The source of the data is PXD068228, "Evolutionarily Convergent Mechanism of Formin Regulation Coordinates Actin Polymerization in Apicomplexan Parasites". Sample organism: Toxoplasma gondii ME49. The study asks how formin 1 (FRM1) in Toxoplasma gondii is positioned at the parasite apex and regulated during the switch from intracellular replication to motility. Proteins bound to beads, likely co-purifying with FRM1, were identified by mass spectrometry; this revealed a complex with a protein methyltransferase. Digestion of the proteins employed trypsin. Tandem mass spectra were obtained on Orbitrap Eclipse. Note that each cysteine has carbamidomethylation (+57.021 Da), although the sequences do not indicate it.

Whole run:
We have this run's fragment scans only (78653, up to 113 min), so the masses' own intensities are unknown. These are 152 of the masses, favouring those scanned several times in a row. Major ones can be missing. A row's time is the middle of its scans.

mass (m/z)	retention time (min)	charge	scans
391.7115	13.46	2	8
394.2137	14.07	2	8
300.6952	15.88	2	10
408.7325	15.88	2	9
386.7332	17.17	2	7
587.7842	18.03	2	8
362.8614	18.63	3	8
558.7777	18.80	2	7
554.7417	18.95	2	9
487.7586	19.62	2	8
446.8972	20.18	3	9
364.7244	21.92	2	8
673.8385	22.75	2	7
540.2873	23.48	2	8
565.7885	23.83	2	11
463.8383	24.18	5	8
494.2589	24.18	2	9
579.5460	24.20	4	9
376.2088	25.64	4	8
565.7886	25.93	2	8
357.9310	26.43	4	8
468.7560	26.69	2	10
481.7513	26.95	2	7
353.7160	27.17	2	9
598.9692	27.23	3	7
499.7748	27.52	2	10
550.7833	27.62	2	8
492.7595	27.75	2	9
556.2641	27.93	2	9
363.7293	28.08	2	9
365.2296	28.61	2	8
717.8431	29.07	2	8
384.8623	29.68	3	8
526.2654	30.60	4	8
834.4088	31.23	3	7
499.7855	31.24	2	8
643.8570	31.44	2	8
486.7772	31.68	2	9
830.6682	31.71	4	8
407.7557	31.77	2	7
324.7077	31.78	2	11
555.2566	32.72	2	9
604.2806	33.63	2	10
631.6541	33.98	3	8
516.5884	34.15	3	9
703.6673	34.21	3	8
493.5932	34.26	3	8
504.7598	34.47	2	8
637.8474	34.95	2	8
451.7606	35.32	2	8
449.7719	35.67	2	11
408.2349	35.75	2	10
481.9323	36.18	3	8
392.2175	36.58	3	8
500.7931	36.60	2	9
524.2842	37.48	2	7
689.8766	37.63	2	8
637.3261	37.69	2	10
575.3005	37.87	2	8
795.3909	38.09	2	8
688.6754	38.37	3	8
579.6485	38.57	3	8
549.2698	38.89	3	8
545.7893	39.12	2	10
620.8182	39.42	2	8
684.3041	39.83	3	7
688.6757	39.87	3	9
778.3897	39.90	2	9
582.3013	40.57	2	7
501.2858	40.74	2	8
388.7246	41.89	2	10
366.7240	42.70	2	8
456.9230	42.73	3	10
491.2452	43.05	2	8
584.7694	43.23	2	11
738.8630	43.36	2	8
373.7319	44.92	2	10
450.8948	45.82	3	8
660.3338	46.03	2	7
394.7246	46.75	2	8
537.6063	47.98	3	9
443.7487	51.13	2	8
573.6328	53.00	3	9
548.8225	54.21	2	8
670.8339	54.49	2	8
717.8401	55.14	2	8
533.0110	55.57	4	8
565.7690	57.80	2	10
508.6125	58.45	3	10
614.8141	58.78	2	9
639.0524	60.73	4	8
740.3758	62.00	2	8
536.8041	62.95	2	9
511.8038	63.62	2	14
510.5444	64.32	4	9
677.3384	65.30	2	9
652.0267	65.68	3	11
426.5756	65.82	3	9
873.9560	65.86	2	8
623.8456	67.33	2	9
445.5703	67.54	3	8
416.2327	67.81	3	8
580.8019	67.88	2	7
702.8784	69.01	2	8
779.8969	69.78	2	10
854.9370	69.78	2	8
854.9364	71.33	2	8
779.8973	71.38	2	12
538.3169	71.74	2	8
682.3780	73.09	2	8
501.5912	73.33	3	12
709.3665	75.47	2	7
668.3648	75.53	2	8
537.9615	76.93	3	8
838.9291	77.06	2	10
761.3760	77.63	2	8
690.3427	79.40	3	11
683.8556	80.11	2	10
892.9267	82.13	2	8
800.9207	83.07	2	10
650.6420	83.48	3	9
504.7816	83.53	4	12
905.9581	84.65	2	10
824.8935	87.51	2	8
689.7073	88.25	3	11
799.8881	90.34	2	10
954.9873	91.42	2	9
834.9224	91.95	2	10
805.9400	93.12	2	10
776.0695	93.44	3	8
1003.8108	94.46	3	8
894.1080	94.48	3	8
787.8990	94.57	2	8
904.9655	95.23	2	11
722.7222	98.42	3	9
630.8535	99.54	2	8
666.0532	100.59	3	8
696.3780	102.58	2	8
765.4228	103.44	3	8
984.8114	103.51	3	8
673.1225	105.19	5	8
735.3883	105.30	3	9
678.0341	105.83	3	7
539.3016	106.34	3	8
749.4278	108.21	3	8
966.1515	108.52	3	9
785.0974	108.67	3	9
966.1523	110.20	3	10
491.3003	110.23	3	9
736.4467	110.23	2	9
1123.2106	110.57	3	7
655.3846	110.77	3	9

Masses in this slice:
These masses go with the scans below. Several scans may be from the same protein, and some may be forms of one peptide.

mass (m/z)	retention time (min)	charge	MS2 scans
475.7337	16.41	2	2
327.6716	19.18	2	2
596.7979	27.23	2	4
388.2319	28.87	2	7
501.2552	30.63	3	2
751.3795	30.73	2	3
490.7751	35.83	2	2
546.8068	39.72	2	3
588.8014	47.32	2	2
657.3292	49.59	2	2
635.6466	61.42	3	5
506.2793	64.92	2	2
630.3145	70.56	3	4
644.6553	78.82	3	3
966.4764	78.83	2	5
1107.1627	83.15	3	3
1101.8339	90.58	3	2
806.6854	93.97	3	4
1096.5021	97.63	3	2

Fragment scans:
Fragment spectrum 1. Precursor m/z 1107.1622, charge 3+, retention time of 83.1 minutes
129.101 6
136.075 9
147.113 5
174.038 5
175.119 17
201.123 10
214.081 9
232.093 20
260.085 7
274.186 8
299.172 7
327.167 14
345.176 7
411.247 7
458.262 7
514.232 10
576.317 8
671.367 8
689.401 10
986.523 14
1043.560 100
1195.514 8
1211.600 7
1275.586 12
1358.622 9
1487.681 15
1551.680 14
Top candidate: SGSLLSGDLTPSSSDNSVEFYM(ox)DQDM(ox)IHVR, 0.60
Source protein: Eukaryotic translation initiation factor 3 subunit L (TGME49_273460, A0A125YVE4), if the peptide is right
Interpreted peaks: [(175.119, "y1"), (274.186, "y2"), (411.247, "y3"), (671.367, "y5"), (232.093, "b3"), (345.176, "b4"), (458.262, "b5"), (1275.586, "y10-CH4SO"), (214.081, "b3-H2O"), (327.167, "b4-H2O"), (136.075, "Imm-Y")]

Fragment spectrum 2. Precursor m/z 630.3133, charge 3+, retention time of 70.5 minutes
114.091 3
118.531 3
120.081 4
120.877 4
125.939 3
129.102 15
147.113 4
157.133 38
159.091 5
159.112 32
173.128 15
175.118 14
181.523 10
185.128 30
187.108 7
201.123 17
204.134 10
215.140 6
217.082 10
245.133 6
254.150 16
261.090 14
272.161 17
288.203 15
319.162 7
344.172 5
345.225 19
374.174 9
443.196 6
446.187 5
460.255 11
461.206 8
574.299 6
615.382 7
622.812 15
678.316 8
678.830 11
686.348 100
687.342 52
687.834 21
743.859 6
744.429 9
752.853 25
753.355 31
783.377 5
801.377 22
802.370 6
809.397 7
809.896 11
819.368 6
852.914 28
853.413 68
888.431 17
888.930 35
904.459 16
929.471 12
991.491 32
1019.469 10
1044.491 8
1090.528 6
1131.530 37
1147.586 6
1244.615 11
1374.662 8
Top candidate: LASLMELSDKDPEDAVR, 0.99
Source protein: Eukaryotic translation initiation factor 3 subunit L (TGME49_273460, A0A125YVE4)
Interpreted peaks: [(175.118, "y1"), (345.225, "y3"), (460.255, "y4"), (686.348, "y6"), (801.377, "y7"), (929.471, "y8"), (1044.491, "y9"), (1131.530, "y10"), (1244.615, "y11"), (622.812, "y11++"), (752.853, "y13++"), (809.397, "y14++"), (852.914, "y15++"), (888.431, "y16++"), (185.128, "b2"), (272.161, "b3"), (254.150, "b3-H2O"), (157.133, "a2"), (173.128, "internal SL-CO"), (201.123, "internal SL"), (245.133, "internal LM"), (261.090, "internal ME"), (374.174, "internal LME"), (446.187, "internal SDKD"), (461.206, "internal SLME"), (753.355, "y13++ iso1"), (809.896, "y14++ iso1"), (888.930, "y16++ iso1")]

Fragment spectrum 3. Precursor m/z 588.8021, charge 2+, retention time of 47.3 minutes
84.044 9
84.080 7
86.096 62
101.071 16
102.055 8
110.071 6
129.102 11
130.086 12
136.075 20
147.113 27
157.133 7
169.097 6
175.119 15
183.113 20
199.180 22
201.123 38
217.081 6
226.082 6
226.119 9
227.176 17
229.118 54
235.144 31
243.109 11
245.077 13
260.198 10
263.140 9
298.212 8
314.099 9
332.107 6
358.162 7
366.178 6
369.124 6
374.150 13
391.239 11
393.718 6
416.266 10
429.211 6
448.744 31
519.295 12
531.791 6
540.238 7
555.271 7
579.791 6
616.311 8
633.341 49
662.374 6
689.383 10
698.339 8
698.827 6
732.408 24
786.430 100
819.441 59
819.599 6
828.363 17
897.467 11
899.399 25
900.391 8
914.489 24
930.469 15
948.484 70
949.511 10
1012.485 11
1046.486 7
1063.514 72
Top candidate: LDESVNQMIK, 0.99
Source protein: Eukaryotic translation initiation factor 3 subunit L (TGME49_273460, A0A125YVE4)
Interpreted peaks: [(147.113, "y1"), (260.198, "y2"), (391.239, "y3"), (519.295, "y4"), (633.341, "y5"), (732.408, "y6"), (819.441, "y7"), (948.484, "y8"), (1063.514, "y9"), (229.118, "b2"), (358.162, "b3"), (129.102, "y1-H2O"), (130.086, "y1-NH3"), (616.311, "y5-NH3"), (930.469, "y8-H2O"), (1046.486, "y9-NH3"), (899.399, "b8-H2O"), (1012.485, "b9-H2O"), (201.123, "a2"), (579.791, "prec-H2O++"), (217.081, "internal ES"), (243.109, "internal NQ"), (245.077, "internal DE"), (314.099, "internal DES-H2O"), (332.107, "internal DES"), (374.150, "internal NQM"), (429.211, "internal SVNQ"), (84.044, "Imm-E-H2O"), (84.080, "Imm-K-NH3"), (86.096, "Imm-L/I"), (101.071, "Imm-Q"), (102.055, "Imm-E")]
Probably mixed in: YVQPCLLQR (2+, m/z 588.81): y1 175.119, b2 263.140, y3 416.266, y5 689.383, y6 786.430, y7 914.489

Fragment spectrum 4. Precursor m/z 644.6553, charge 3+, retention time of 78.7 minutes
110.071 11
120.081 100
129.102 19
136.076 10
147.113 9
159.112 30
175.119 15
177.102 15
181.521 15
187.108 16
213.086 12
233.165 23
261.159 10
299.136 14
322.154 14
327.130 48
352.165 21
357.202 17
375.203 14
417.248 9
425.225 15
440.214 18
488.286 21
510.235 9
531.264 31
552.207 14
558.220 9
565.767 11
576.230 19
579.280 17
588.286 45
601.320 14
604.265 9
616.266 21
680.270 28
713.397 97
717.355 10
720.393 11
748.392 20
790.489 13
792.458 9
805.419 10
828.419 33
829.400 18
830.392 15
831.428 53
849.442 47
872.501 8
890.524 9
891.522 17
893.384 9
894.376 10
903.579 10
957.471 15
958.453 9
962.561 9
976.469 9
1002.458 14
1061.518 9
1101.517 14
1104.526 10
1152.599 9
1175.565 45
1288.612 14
Top candidate: FINPATPSFEDPQALER, 0.99
Source protein: Eukaryotic translation initiation factor 3 subunit L (TGME49_273460, A0A125YVE4)
Interpreted peaks: [(175.119, "y1"), (417.248, "y3"), (488.286, "y4"), (713.397, "y6"), (357.202, "y6++"), (957.471, "y8"), (1288.612, "y11"), (261.159, "b2"), (375.203, "b3"), (828.419, "b8"), (1104.526, "b10"), (958.453, "b9-NH3"), (233.165, "a2"), (576.230, "internal PSFED"), (120.081, "Imm-F")]

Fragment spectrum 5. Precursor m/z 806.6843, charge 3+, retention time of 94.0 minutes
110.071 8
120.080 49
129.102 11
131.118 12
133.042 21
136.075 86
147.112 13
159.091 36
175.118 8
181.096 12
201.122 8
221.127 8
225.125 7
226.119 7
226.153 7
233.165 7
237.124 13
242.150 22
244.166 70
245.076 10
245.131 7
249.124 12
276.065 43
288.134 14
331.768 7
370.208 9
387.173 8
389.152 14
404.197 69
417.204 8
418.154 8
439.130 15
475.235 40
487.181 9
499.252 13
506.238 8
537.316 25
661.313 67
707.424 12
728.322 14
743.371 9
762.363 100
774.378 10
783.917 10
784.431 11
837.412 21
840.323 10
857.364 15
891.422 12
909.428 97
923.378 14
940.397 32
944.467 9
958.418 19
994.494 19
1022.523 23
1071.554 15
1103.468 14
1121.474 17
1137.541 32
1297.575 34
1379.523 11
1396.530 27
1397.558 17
Top candidate: LQQENDETYCDLFTWACPK, 0.99
Source protein: Eukaryotic translation initiation factor 3 subunit L (TGME49_273460, A0A125YVE4)
Interpreted peaks: [(147.112, "y1"), (244.166, "y2"), (404.197, "y3"), (475.235, "y4"), (661.313, "y5"), (762.363, "y6"), (909.428, "y7"), (1022.523, "y8"), (1137.541, "y9"), (1297.575, "y10"), (242.150, "b2"), (370.208, "b3"), (499.252, "b4"), (728.322, "b6"), (857.364, "b7"), (958.418, "b8"), (1121.474, "b9"), (1396.530, "b11"), (129.102, "y1-H2O"), (226.153, "y2-H2O"), (387.173, "y3-NH3"), (891.422, "y7-H2O"), (225.125, "b2-NH3"), (940.397, "b8-H2O"), (1103.468, "b9-H2O"), (1379.523, "b11-NH3"), (221.127, "internal FT-CO"), (245.076, "internal DE"), (249.124, "internal FT"), (276.065, "internal CD"), (288.134, "internal TW"), (389.152, "internal CDL"), (418.154, "internal WAC"), (439.130, "internal YCD"), (487.181, "internal QEND"), (506.238, "internal FTWA"), (120.080, "Imm-F"), (133.042, "Imm-C(cam)"), (136.075, "Imm-Y"), (159.091, "Imm-W")]

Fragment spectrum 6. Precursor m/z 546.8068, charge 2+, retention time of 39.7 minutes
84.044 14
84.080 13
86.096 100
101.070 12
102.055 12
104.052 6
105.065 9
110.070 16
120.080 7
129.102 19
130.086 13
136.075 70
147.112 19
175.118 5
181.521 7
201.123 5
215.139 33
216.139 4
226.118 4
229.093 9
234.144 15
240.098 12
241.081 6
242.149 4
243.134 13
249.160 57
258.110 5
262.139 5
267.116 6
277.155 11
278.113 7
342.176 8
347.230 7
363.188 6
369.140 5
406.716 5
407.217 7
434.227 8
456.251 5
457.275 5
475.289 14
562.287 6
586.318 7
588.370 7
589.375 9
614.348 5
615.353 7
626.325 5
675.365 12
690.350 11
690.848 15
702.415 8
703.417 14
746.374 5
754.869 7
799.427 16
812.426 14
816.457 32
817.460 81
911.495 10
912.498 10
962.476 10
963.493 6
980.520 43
Top candidate: LYNNIQLSK, 0.99
Source protein: Eukaryotic translation initiation factor 3 subunit L (TGME49_273460, A0A125YVE4)
Interpreted peaks: [(147.112, "y1"), (234.144, "y2"), (347.230, "y3"), (475.289, "y4"), (588.370, "y5"), (702.415, "y6"), (816.457, "y7"), (277.155, "b2"), (746.374, "b6"), (129.102, "y1-H2O"), (130.086, "y1-NH3"), (457.275, "y4-H2O"), (799.427, "y7-NH3"), (249.160, "a2"), (201.123, "internal LS"), (229.093, "internal NN"), (242.149, "internal IQ"), (278.113, "internal YN"), (342.176, "internal NNI"), (84.044, "Imm-Q-NH3"), (84.080, "Imm-K-NH3"), (86.096, "Imm-L/I"), (101.070, "Imm-Q"), (136.075, "Imm-Y")]

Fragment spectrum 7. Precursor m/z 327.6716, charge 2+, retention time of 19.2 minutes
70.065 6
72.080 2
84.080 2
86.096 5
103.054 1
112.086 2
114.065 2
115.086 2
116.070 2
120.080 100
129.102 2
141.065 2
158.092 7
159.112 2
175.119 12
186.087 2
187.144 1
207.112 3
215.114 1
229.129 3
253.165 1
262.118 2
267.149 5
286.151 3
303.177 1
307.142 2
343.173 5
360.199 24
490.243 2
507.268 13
Top candidate: unassigned

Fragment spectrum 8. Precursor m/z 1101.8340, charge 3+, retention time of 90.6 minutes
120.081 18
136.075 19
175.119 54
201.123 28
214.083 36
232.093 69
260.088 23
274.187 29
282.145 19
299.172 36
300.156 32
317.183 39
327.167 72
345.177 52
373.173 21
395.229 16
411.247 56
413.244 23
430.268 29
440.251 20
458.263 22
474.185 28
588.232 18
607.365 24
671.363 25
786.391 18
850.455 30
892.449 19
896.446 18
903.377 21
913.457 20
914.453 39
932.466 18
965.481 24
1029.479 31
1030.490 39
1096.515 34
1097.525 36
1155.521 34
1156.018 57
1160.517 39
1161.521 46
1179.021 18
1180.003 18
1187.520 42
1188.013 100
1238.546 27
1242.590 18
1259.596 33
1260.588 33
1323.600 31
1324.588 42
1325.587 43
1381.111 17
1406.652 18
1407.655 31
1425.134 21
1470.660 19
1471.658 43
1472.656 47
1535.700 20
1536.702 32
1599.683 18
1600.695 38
Top candidate: SGSLLSGDLTPSSSDNSVEFYMDQDM(ox)IHVR, 0.90
Source protein: Eukaryotic translation initiation factor 3 subunit L (TGME49_273460, A0A125YVE4)
Interpreted peaks: [(175.119, "y1"), (274.187, "y2"), (411.247, "y3"), (671.363, "y5"), (786.391, "y6"), (914.453, "y7"), (1029.479, "y8"), (1160.517, "y9"), (1470.660, "y11"), (1599.683, "y12"), (1536.702, "y27++"), (232.093, "b3"), (345.177, "b4"), (458.263, "b5"), (607.365, "y5-CH4SO"), (850.455, "y7-CH4SO"), (896.446, "y7-H2O"), (965.481, "y8-CH4SO"), (1096.515, "y9-CH4SO"), (1406.652, "y11-CH4SO"), (1535.700, "y12-CH4SO"), (1471.658, "y26-NH3++"), (214.083, "b3-H2O"), (327.167, "b4-H2O"), (440.251, "b5-H2O"), (913.457, "b10-H2O"), (317.183, "a4"), (430.268, "a5"), (260.088, "internal SGD"), (373.173, "internal LSGD"), (474.185, "internal PSSSD"), (120.081, "Imm-F"), (136.075, "Imm-Y"), (1030.490, "y8 iso1"), (1097.525, "y9-CH4SO iso1"), (1161.521, "y9 iso1")]

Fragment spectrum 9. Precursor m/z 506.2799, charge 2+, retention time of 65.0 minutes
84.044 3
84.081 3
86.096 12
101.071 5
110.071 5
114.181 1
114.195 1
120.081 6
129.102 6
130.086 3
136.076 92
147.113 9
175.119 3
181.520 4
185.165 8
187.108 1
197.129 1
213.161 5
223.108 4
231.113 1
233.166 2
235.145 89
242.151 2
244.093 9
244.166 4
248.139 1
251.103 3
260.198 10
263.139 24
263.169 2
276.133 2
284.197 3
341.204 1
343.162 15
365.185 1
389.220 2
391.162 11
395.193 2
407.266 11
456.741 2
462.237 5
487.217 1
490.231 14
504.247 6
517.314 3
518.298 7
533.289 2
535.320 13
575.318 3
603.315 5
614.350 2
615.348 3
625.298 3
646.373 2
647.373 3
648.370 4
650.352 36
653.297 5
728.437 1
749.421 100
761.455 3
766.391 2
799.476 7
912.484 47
Top candidate: VYVDQFLK, 0.99
Source protein: Eukaryotic translation initiation factor 3 subunit L (TGME49_273460, A0A125YVE4)
Interpreted peaks: [(147.113, "y1"), (260.198, "y2"), (407.266, "y3"), (535.320, "y4"), (650.352, "y5"), (749.421, "y6"), (912.484, "y7"), (456.741, "y7++"), (263.139, "b2"), (129.102, "y1-H2O"), (130.086, "y1-NH3"), (517.314, "y4-H2O"), (518.298, "y4-NH3"), (235.145, "a2"), (244.093, "internal DQ"), (248.139, "internal QF-CO"), (276.133, "internal QF"), (343.162, "internal VDQ"), (389.220, "internal QFL"), (391.162, "internal DQF"), (490.231, "internal VDQF"), (504.247, "internal DQFL"), (84.044, "Imm-Q-NH3"), (84.081, "Imm-K-NH3"), (86.096, "Imm-L/I"), (101.071, "Imm-Q"), (120.081, "Imm-F"), (136.076, "Imm-Y")]

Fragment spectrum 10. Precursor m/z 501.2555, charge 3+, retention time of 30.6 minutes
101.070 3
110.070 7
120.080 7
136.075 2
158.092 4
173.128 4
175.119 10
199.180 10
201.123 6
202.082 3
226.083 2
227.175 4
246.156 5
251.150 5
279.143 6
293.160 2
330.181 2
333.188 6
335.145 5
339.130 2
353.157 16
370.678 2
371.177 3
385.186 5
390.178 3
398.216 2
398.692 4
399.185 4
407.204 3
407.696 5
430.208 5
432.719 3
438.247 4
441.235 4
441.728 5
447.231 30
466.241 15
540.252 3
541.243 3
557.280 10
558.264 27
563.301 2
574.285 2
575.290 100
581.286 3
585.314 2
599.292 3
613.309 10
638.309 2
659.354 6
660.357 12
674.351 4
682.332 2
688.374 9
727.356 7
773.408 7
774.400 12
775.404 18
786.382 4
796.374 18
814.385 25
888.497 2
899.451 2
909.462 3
Top candidate: SQHLFNSIQNSAR, 0.99
Source protein: Eukaryotic translation initiation factor 3 subunit L (TGME49_273460, A0A125YVE4)
Interpreted peaks: [(175.119, "y1"), (246.156, "y2"), (333.188, "y3"), (447.231, "y4"), (575.290, "y5"), (688.374, "y6"), (775.404, "y7"), (353.157, "b3"), (466.241, "b4"), (613.309, "b5"), (727.356, "b6"), (814.385, "b7"), (407.696, "b7++"), (158.092, "y1-NH3"), (430.208, "y4-NH3"), (557.280, "y5-H2O"), (558.264, "y5-NH3"), (279.143, "y5-H2O++"), (335.145, "b3-H2O"), (796.374, "b7-H2O"), (398.692, "b7-H2O++"), (399.185, "b7-NH3++"), (909.462, "b8-H2O"), (438.247, "a4"), (585.314, "a5"), (173.128, "internal SI-CO"), (201.123, "internal SI"), (202.082, "internal NS"), (251.150, "internal HL"), (398.216, "internal HLF"), (101.070, "Imm-Q"), (110.070, "Imm-H"), (120.080, "Imm-F")]

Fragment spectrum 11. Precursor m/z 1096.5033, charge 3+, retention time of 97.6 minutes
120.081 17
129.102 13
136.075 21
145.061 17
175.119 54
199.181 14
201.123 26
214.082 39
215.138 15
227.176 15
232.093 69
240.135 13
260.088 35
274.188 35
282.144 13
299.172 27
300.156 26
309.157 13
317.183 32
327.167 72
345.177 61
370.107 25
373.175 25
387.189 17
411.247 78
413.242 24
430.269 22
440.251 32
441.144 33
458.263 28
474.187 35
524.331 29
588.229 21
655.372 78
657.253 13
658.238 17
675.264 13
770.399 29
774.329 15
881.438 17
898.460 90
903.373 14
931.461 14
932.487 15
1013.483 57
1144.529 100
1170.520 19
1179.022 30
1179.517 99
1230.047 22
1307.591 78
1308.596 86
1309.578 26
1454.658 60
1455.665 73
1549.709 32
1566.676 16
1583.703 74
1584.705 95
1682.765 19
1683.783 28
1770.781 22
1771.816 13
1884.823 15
Compared with scan 8, this peptide measures about 15.99 Da lighter. Shared peaks include that scan's b3, b4, b5, y1, y2 and y3. Shifted by that mass: scan 8's y5 to 655.372, y6 to 770.399, y7 to 898.460, y8 to 1013.483, y9 to 1144.529.
Top candidate: SGSLLSGDLTPSSSDNSVEFYMDQDMIHVR, 0.99
Source protein: Eukaryotic translation initiation factor 3 subunit L (TGME49_273460, A0A125YVE4)
Interpreted peaks: [(175.119, "y1"), (274.188, "y2"), (411.247, "y3"), (524.331, "y4"), (655.372, "y5"), (770.399, "y6"), (898.460, "y7"), (1013.483, "y8"), (1144.529, "y9"), (1307.591, "y10"), (1454.658, "y11"), (1583.703, "y12"), (1682.765, "y13"), (1179.022, "y20++"), (145.061, "b2"), (232.093, "b3"), (345.177, "b4"), (458.263, "b5"), (881.438, "y7-NH3"), (1566.676, "y12-NH3"), (214.082, "b3-H2O"), (327.167, "b4-H2O"), (440.251, "b5-H2O"), (317.183, "a4"), (430.269, "a5"), (199.181, "internal LL-CO"), (201.123, "internal SL"), (215.138, "internal LT"), (227.176, "internal LL"), (260.088, "internal SGD"), (373.175, "internal LSGD"), (387.189, "internal GDLT"), (474.187, "internal PSSSD"), (588.229, "internal PSSSDN"), (120.081, "Imm-F"), (136.075, "Imm-Y"), (1308.596, "y10 iso1"), (1455.665, "y11 iso1"), (1584.705, "y12 iso1")]

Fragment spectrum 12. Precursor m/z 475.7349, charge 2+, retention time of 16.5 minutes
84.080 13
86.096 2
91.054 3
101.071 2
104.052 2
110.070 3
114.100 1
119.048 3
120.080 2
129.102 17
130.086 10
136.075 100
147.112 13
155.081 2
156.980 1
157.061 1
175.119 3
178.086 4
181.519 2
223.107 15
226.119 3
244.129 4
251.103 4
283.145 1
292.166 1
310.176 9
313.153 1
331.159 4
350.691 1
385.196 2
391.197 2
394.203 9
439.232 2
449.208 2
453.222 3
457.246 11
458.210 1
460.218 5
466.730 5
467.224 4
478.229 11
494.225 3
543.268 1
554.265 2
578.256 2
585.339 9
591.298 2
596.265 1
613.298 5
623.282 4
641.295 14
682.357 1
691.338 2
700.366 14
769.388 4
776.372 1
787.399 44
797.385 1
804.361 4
Top candidate: YSDKFYK, 0.99
Source protein: Eukaryotic translation initiation factor 3 subunit L (TGME49_273460, A0A125YVE4)
Interpreted peaks: [(147.112, "y1"), (310.176, "y2"), (457.246, "y3"), (585.339, "y4"), (700.366, "y5"), (350.691, "y5++"), (787.399, "y6"), (394.203, "y6++"), (251.103, "b2"), (494.225, "b4"), (641.295, "b5"), (804.361, "b6"), (129.102, "y1-H2O"), (130.086, "y1-NH3"), (292.166, "y2-H2O"), (439.232, "y3-H2O"), (682.357, "y5-H2O"), (769.388, "y6-H2O"), (385.196, "y6-H2O++"), (623.282, "b5-H2O"), (223.107, "a2"), (613.298, "a5"), (466.730, "prec-H2O++"), (467.224, "prec-NH3++"), (244.129, "internal DK"), (313.153, "internal SDK-H2O"), (331.159, "internal SDK"), (391.197, "internal DKF"), (478.229, "internal SDKF"), (554.265, "internal DKFY"), (84.080, "Imm-K-NH3"), (120.080, "Imm-F"), (136.075, "Imm-Y")]

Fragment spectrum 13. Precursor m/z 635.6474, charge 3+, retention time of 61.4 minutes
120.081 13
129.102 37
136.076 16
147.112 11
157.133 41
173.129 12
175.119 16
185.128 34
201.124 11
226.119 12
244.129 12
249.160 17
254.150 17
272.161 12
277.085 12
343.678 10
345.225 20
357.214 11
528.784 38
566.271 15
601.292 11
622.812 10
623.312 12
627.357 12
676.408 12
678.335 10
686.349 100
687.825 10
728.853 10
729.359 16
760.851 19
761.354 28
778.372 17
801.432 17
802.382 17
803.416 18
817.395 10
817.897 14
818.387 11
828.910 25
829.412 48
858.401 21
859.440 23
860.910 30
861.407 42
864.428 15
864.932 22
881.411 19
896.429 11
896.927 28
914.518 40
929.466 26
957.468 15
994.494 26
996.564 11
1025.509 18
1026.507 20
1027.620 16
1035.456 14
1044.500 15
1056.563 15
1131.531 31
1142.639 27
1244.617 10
Against scan 2, the neutral mass is about 16.00 Da heavier. The peaks in common include scan 2's y1, y3, y6, y8, y9, y10, y11 and y11++. Shifted by that mass, divided by the ion's charge: scan 2's y13++ to 760.851, y14++ to 817.395, y15++ to 860.910, y16++ to 896.429.
Top candidate: LASLM(ox)ELSDKDPEDAVR, 0.99
Source protein: Eukaryotic translation initiation factor 3 subunit L (TGME49_273460, A0A125YVE4)
Interpreted peaks: [(175.119, "y1"), (345.225, "y3"), (686.349, "y6"), (343.678, "y6++"), (929.466, "y8"), (1044.500, "y9"), (1131.531, "y10"), (566.271, "y10++"), (1244.617, "y11"), (622.812, "y11++"), (760.851, "y13++"), (817.395, "y14++"), (860.910, "y15++"), (896.429, "y16++"), (185.128, "b2"), (272.161, "b3"), (678.335, "y12-H2O++"), (728.853, "y13-CH4SO++"), (828.910, "y15-CH4SO++"), (864.428, "y16-CH4SO++"), (254.150, "b3-H2O"), (601.292, "b11-H2O++"), (157.133, "a2"), (623.312, "y11++ iso1"), (729.359, "y13-CH4SO++ iso1"), (761.354, "y13++ iso1"), (817.897, "y14++ iso1"), (829.412, "y15-CH4SO++ iso1"), (861.407, "y15++ iso1"), (864.932, "y16-CH4SO++ iso1")]

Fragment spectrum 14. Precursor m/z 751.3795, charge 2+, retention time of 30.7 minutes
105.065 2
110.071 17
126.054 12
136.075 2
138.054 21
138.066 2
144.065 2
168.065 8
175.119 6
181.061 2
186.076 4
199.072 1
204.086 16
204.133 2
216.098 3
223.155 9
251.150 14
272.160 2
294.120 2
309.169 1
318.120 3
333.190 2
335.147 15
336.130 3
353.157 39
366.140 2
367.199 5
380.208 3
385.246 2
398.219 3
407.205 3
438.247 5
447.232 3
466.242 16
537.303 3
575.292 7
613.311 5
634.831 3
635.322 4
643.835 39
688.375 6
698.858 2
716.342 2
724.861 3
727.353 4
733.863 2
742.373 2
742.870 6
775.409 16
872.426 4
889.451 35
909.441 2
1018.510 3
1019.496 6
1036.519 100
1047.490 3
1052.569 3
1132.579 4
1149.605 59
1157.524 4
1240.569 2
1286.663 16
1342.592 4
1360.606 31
Same neutral mass as scan 10, in a different charge state and at about the same time. Shared peaks include that scan's b5, b6, y1, y3, y4, y5, y6 and y7.
Top candidate: SQHLFNSIQNSAR, 0.99
Source protein: Eukaryotic translation initiation factor 3 subunit L (TGME49_273460, A0A125YVE4)
Interpreted peaks: [(175.119, "y1"), (333.190, "y3"), (447.232, "y4"), (575.292, "y5"), (688.375, "y6"), (775.409, "y7"), (889.451, "y8"), (1036.519, "y9"), (1149.605, "y10"), (1286.663, "y11"), (643.835, "y11++"), (216.098, "b2"), (353.157, "b3"), (466.242, "b4"), (613.311, "b5"), (727.353, "b6"), (872.426, "y8-NH3"), (1018.510, "y9-H2O"), (1019.496, "y9-NH3"), (1132.579, "y10-NH3"), (634.831, "y11-H2O++"), (635.322, "y11-NH3++"), (698.858, "y12-H2O++"), (199.072, "b2-NH3"), (335.147, "b3-H2O"), (336.130, "b3-NH3"), (438.247, "a4"), (742.373, "prec-H2O++"), (742.870, "prec-NH3++"), (223.155, "internal HL-CO"), (251.150, "internal HL"), (398.219, "internal HLF"), (110.071, "Imm-H")]

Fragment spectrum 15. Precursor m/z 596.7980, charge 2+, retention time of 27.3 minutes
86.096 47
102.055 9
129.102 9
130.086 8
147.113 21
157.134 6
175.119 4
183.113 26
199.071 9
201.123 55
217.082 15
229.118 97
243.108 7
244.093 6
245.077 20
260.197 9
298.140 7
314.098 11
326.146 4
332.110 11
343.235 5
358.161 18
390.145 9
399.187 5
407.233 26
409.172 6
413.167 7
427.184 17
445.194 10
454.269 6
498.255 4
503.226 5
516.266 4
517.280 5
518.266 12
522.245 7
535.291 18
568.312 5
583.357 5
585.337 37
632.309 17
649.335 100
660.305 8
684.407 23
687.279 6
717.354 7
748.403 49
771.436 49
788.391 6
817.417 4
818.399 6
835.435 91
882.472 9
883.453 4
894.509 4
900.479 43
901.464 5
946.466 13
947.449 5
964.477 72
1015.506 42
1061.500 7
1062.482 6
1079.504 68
Against scan 3, the neutral mass is about 15.99 Da heavier. The peaks in common include that scan's b2, b3, y1 and y2. Moved by the same mass: scan 3's y3 to 407.233, y4 to 535.291, y5 to 649.335, y6 to 748.403, y7 to 835.435.
Top candidate: LDESVNQM(ox)IK, 0.99
Source protein: Eukaryotic translation initiation factor 3 subunit L (TGME49_273460, A0A125YVE4)
Interpreted peaks: [(147.113, "y1"), (260.197, "y2"), (407.233, "y3"), (535.291, "y4"), (649.335, "y5"), (748.403, "y6"), (835.435, "y7"), (964.477, "y8"), (1079.504, "y9"), (229.118, "b2"), (358.161, "b3"), (445.194, "b4"), (129.102, "y1-H2O"), (130.086, "y1-NH3"), (343.235, "y3-CH4SO"), (517.280, "y4-H2O"), (518.266, "y4-NH3"), (585.337, "y5-CH4SO"), (632.309, "y5-NH3"), (684.407, "y6-CH4SO"), (771.436, "y7-CH4SO"), (817.417, "y7-H2O"), (900.479, "y8-CH4SO"), (946.466, "y8-H2O"), (947.449, "y8-NH3"), (1015.506, "y9-CH4SO"), (1061.500, "y9-H2O"), (1062.482, "y9-NH3"), (427.184, "b4-H2O"), (201.123, "a2"), (199.071, "internal ES-H2O"), (217.082, "internal ES"), (243.108, "internal NQ"), (245.077, "internal DE"), (314.098, "internal DES-H2O"), (332.110, "internal DES"), (390.145, "internal NQM(ox)"), (503.226, "internal NQM(ox)I"), (86.096, "Imm-L/I"), (102.055, "Imm-E")]

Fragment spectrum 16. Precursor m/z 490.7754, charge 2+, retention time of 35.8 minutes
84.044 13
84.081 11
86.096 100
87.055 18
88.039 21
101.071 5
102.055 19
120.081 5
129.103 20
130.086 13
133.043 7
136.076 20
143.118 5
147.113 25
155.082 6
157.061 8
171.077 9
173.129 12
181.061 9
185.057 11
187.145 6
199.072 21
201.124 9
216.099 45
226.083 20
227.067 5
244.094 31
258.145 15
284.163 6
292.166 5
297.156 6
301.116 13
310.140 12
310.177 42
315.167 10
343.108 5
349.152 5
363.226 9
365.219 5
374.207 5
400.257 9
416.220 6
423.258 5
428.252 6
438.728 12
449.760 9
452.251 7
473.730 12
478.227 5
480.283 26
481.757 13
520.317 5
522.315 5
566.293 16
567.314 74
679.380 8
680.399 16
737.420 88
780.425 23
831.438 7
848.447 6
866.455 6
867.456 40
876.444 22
Top candidate: ISTINSFAK, 0.99
Source protein: Eukaryotic translation initiation factor 3 subunit L (TGME49_273460, A0A125YVE4)
Interpreted peaks: [(147.113, "y1"), (365.219, "y3"), (452.251, "y4"), (566.293, "y5"), (679.380, "y6"), (780.425, "y7"), (867.456, "y8"), (201.124, "b2"), (129.103, "y1-H2O"), (130.086, "y1-NH3"), (284.163, "b3-H2O"), (173.129, "a2"), (297.156, "internal INS-H2O"), (315.167, "internal INS"), (349.152, "internal NSF"), (84.081, "Imm-K-NH3"), (86.096, "Imm-L/I"), (87.055, "Imm-N"), (120.081, "Imm-F")]
Probably mixed in: NEGISGLYK (2+, m/z 490.76): b2 244.094, b3 301.116, y2 310.177, y3 423.258, y4 480.283, y5 567.314, y6 680.399, y7 737.420

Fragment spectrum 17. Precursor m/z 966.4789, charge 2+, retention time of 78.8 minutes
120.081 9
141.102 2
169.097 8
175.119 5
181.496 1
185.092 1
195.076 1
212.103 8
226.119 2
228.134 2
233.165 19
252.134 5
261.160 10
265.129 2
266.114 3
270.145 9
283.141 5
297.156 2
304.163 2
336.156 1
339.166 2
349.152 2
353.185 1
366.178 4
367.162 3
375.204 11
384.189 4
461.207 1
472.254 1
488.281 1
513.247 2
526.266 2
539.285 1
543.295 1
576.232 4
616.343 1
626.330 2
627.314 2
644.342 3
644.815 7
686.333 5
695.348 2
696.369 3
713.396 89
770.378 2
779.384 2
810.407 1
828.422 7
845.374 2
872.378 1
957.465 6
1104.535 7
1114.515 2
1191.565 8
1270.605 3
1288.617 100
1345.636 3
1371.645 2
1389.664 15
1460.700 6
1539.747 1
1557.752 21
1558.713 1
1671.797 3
The same neutral mass as scan 4, in a different charge state and at about the same time. Shared peaks include that scan's b3, b8, b10, y1, y4, y6, y8 and y11.
Top candidate: FINPATPSFEDPQALER, 0.99
Source protein: Eukaryotic translation initiation factor 3 subunit L (TGME49_273460, A0A125YVE4)
Interpreted peaks: [(175.119, "y1"), (304.163, "y2"), (488.281, "y4"), (616.343, "y5"), (713.396, "y6"), (957.465, "y8"), (1191.565, "y10"), (1288.617, "y11"), (644.815, "y11++"), (1389.664, "y12"), (1460.700, "y13"), (1557.752, "y14"), (779.384, "y14++"), (1671.797, "y15"), (261.160, "b2"), (375.204, "b3"), (472.254, "b4"), (543.295, "b5"), (644.342, "b6"), (828.422, "b8"), (1104.535, "b10"), (696.369, "y6-NH3"), (1270.605, "y11-H2O"), (1371.645, "y12-H2O"), (686.333, "y12-H2O++"), (1539.747, "y14-H2O"), (770.378, "y14-H2O++"), (526.266, "b5-NH3"), (626.330, "b6-H2O"), (627.314, "b6-NH3"), (810.407, "b8-H2O"), (233.165, "a2"), (141.102, "internal PA-CO"), (169.097, "internal PA"), (185.092, "internal PS"), (212.103, "internal NP"), (226.119, "internal PQ"), (228.134, "internal IN"), (252.134, "internal PAT-H2O"), (270.145, "internal PAT"), (283.141, "internal NPA"), (297.156, "internal PQA"), (384.189, "internal NPAT"), (461.207, "internal PSFE"), (539.285, "internal PQALE"), (576.232, "internal PSFED"), (120.081, "Imm-F")]

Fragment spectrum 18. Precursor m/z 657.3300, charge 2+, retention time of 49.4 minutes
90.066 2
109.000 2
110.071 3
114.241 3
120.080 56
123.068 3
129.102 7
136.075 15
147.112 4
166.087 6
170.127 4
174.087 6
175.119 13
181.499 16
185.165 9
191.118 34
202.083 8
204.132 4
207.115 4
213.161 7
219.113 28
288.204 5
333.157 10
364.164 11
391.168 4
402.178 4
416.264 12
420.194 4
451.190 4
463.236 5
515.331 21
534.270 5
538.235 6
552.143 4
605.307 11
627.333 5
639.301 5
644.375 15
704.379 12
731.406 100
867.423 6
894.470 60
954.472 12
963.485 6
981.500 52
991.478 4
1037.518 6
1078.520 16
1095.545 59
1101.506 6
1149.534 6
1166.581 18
Top candidate: FANSYSEVQLR, 0.99
Source protein: Eukaryotic translation initiation factor 3 subunit L (TGME49_273460, A0A125YVE4)
Interpreted peaks: [(175.119, "y1"), (288.204, "y2"), (416.264, "y3"), (515.331, "y4"), (644.375, "y5"), (731.406, "y6"), (894.470, "y7"), (981.500, "y8"), (1095.545, "y9"), (1166.581, "y10"), (219.113, "b2"), (333.157, "b3"), (420.194, "b4"), (963.485, "y8-H2O"), (1078.520, "y9-NH3"), (402.178, "b4-H2O"), (191.118, "a2"), (174.087, "internal NS-CO"), (202.083, "internal NS"), (120.080, "Imm-F"), (136.075, "Imm-Y")]

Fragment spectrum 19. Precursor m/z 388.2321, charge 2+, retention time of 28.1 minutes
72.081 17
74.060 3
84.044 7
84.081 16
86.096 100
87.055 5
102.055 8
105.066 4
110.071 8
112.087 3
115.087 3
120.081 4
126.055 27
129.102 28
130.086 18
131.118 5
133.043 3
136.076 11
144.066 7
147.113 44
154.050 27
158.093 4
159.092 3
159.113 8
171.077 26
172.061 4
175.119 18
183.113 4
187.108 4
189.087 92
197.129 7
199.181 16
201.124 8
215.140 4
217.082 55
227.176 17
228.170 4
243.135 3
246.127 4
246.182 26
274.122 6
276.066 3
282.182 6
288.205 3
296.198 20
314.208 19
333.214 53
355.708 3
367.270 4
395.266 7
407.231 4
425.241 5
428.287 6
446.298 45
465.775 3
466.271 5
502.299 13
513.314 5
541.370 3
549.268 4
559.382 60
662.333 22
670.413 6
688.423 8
Top candidate: SEILSVK, 0.99
Source protein: Eukaryotic translation initiation factor 3 subunit L (TGME49_273460, A0A125YVE4)
Interpreted peaks: [(147.113, "y1"), (246.182, "y2"), (333.214, "y3"), (446.298, "y4"), (559.382, "y5"), (688.423, "y6"), (217.082, "b2"), (129.102, "y1-H2O"), (130.086, "y1-NH3"), (228.170, "y2-H2O"), (428.287, "y4-H2O"), (215.140, "y4-NH3++"), (541.370, "y5-H2O"), (670.413, "y6-H2O"), (425.241, "b4-H2O"), (189.087, "a2"), (159.113, "internal SV-CO"), (183.113, "internal LS-H2O"), (187.108, "internal SV"), (199.181, "internal IL-CO"), (201.124, "internal LS"), (227.176, "internal IL"), (243.135, "internal EI"), (296.198, "internal ILS-H2O"), (314.208, "internal ILS"), (72.081, "Imm-V"), (84.044, "Imm-E-H2O"), (84.081, "Imm-K-NH3"), (86.096, "Imm-L/I"), (102.055, "Imm-E")]

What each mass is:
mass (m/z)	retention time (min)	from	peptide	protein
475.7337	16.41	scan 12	YSDKFYK	Eukaryotic translation initiation factor 3 subunit L (A0A125YVE4)
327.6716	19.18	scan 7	unknown	-
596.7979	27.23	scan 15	LDESVNQM(ox)IK	Eukaryotic translation initiation factor 3 subunit L (A0A125YVE4)
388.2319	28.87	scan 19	SEILSVK	Eukaryotic translation initiation factor 3 subunit L (A0A125YVE4)
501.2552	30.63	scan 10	SQHLFNSIQNSAR	Eukaryotic translation initiation factor 3 subunit L (A0A125YVE4)
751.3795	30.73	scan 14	SQHLFNSIQNSAR	Eukaryotic translation initiation factor 3 subunit L (A0A125YVE4)
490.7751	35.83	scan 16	ISTINSFAK	Eukaryotic translation initiation factor 3 subunit L (A0A125YVE4)
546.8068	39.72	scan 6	LYNNIQLSK	Eukaryotic translation initiation factor 3 subunit L (A0A125YVE4)
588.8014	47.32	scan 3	LDESVNQMIK	Eukaryotic translation initiation factor 3 subunit L (A0A125YVE4)
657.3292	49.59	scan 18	FANSYSEVQLR	Eukaryotic translation initiation factor 3 subunit L (A0A125YVE4)
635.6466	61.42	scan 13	LASLM(ox)ELSDKDPEDAVR	Eukaryotic translation initiation factor 3 subunit L (A0A125YVE4)
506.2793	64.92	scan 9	VYVDQFLK	Eukaryotic translation initiation factor 3 subunit L (A0A125YVE4)
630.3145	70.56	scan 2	LASLMELSDKDPEDAVR	Eukaryotic translation initiation factor 3 subunit L (A0A125YVE4)
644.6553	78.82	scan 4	FINPATPSFEDPQALER	Eukaryotic translation initiation factor 3 subunit L (A0A125YVE4)
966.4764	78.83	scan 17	FINPATPSFEDPQALER	Eukaryotic translation initiation factor 3 subunit L (A0A125YVE4)
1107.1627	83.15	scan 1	SGSLLSGDLTPSSSDNSVEFYM(ox)DQDM(ox)IHVR (uncertain)	Eukaryotic translation initiation factor 3 subunit L (A0A125YVE4), if the peptide is right
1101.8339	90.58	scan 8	SGSLLSGDLTPSSSDNSVEFYMDQDM(ox)IHVR	Eukaryotic translation initiation factor 3 subunit L (A0A125YVE4)
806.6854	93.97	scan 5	LQQENDETYCDLFTWACPK	Eukaryotic translation initiation factor 3 subunit L (A0A125YVE4)
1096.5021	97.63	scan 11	SGSLLSGDLTPSSSDNSVEFYMDQDMIHVR	Eukaryotic translation initiation factor 3 subunit L (A0A125YVE4)

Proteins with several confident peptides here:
- Scans 2, 3, 4, 5, 6, 8, 9, 10, 11, 12, 13, 14, 15, 16, 17, 18 and 19: 12 peptides of Eukaryotic translation initiation factor 3 subunit L (TGME49_273460, A0A125YVE4). These scans cover residues 398-407, 410-463, 478-519, 529-558, 565-572 and 577-589 of its 639 residues. Scan 1 may belong here too.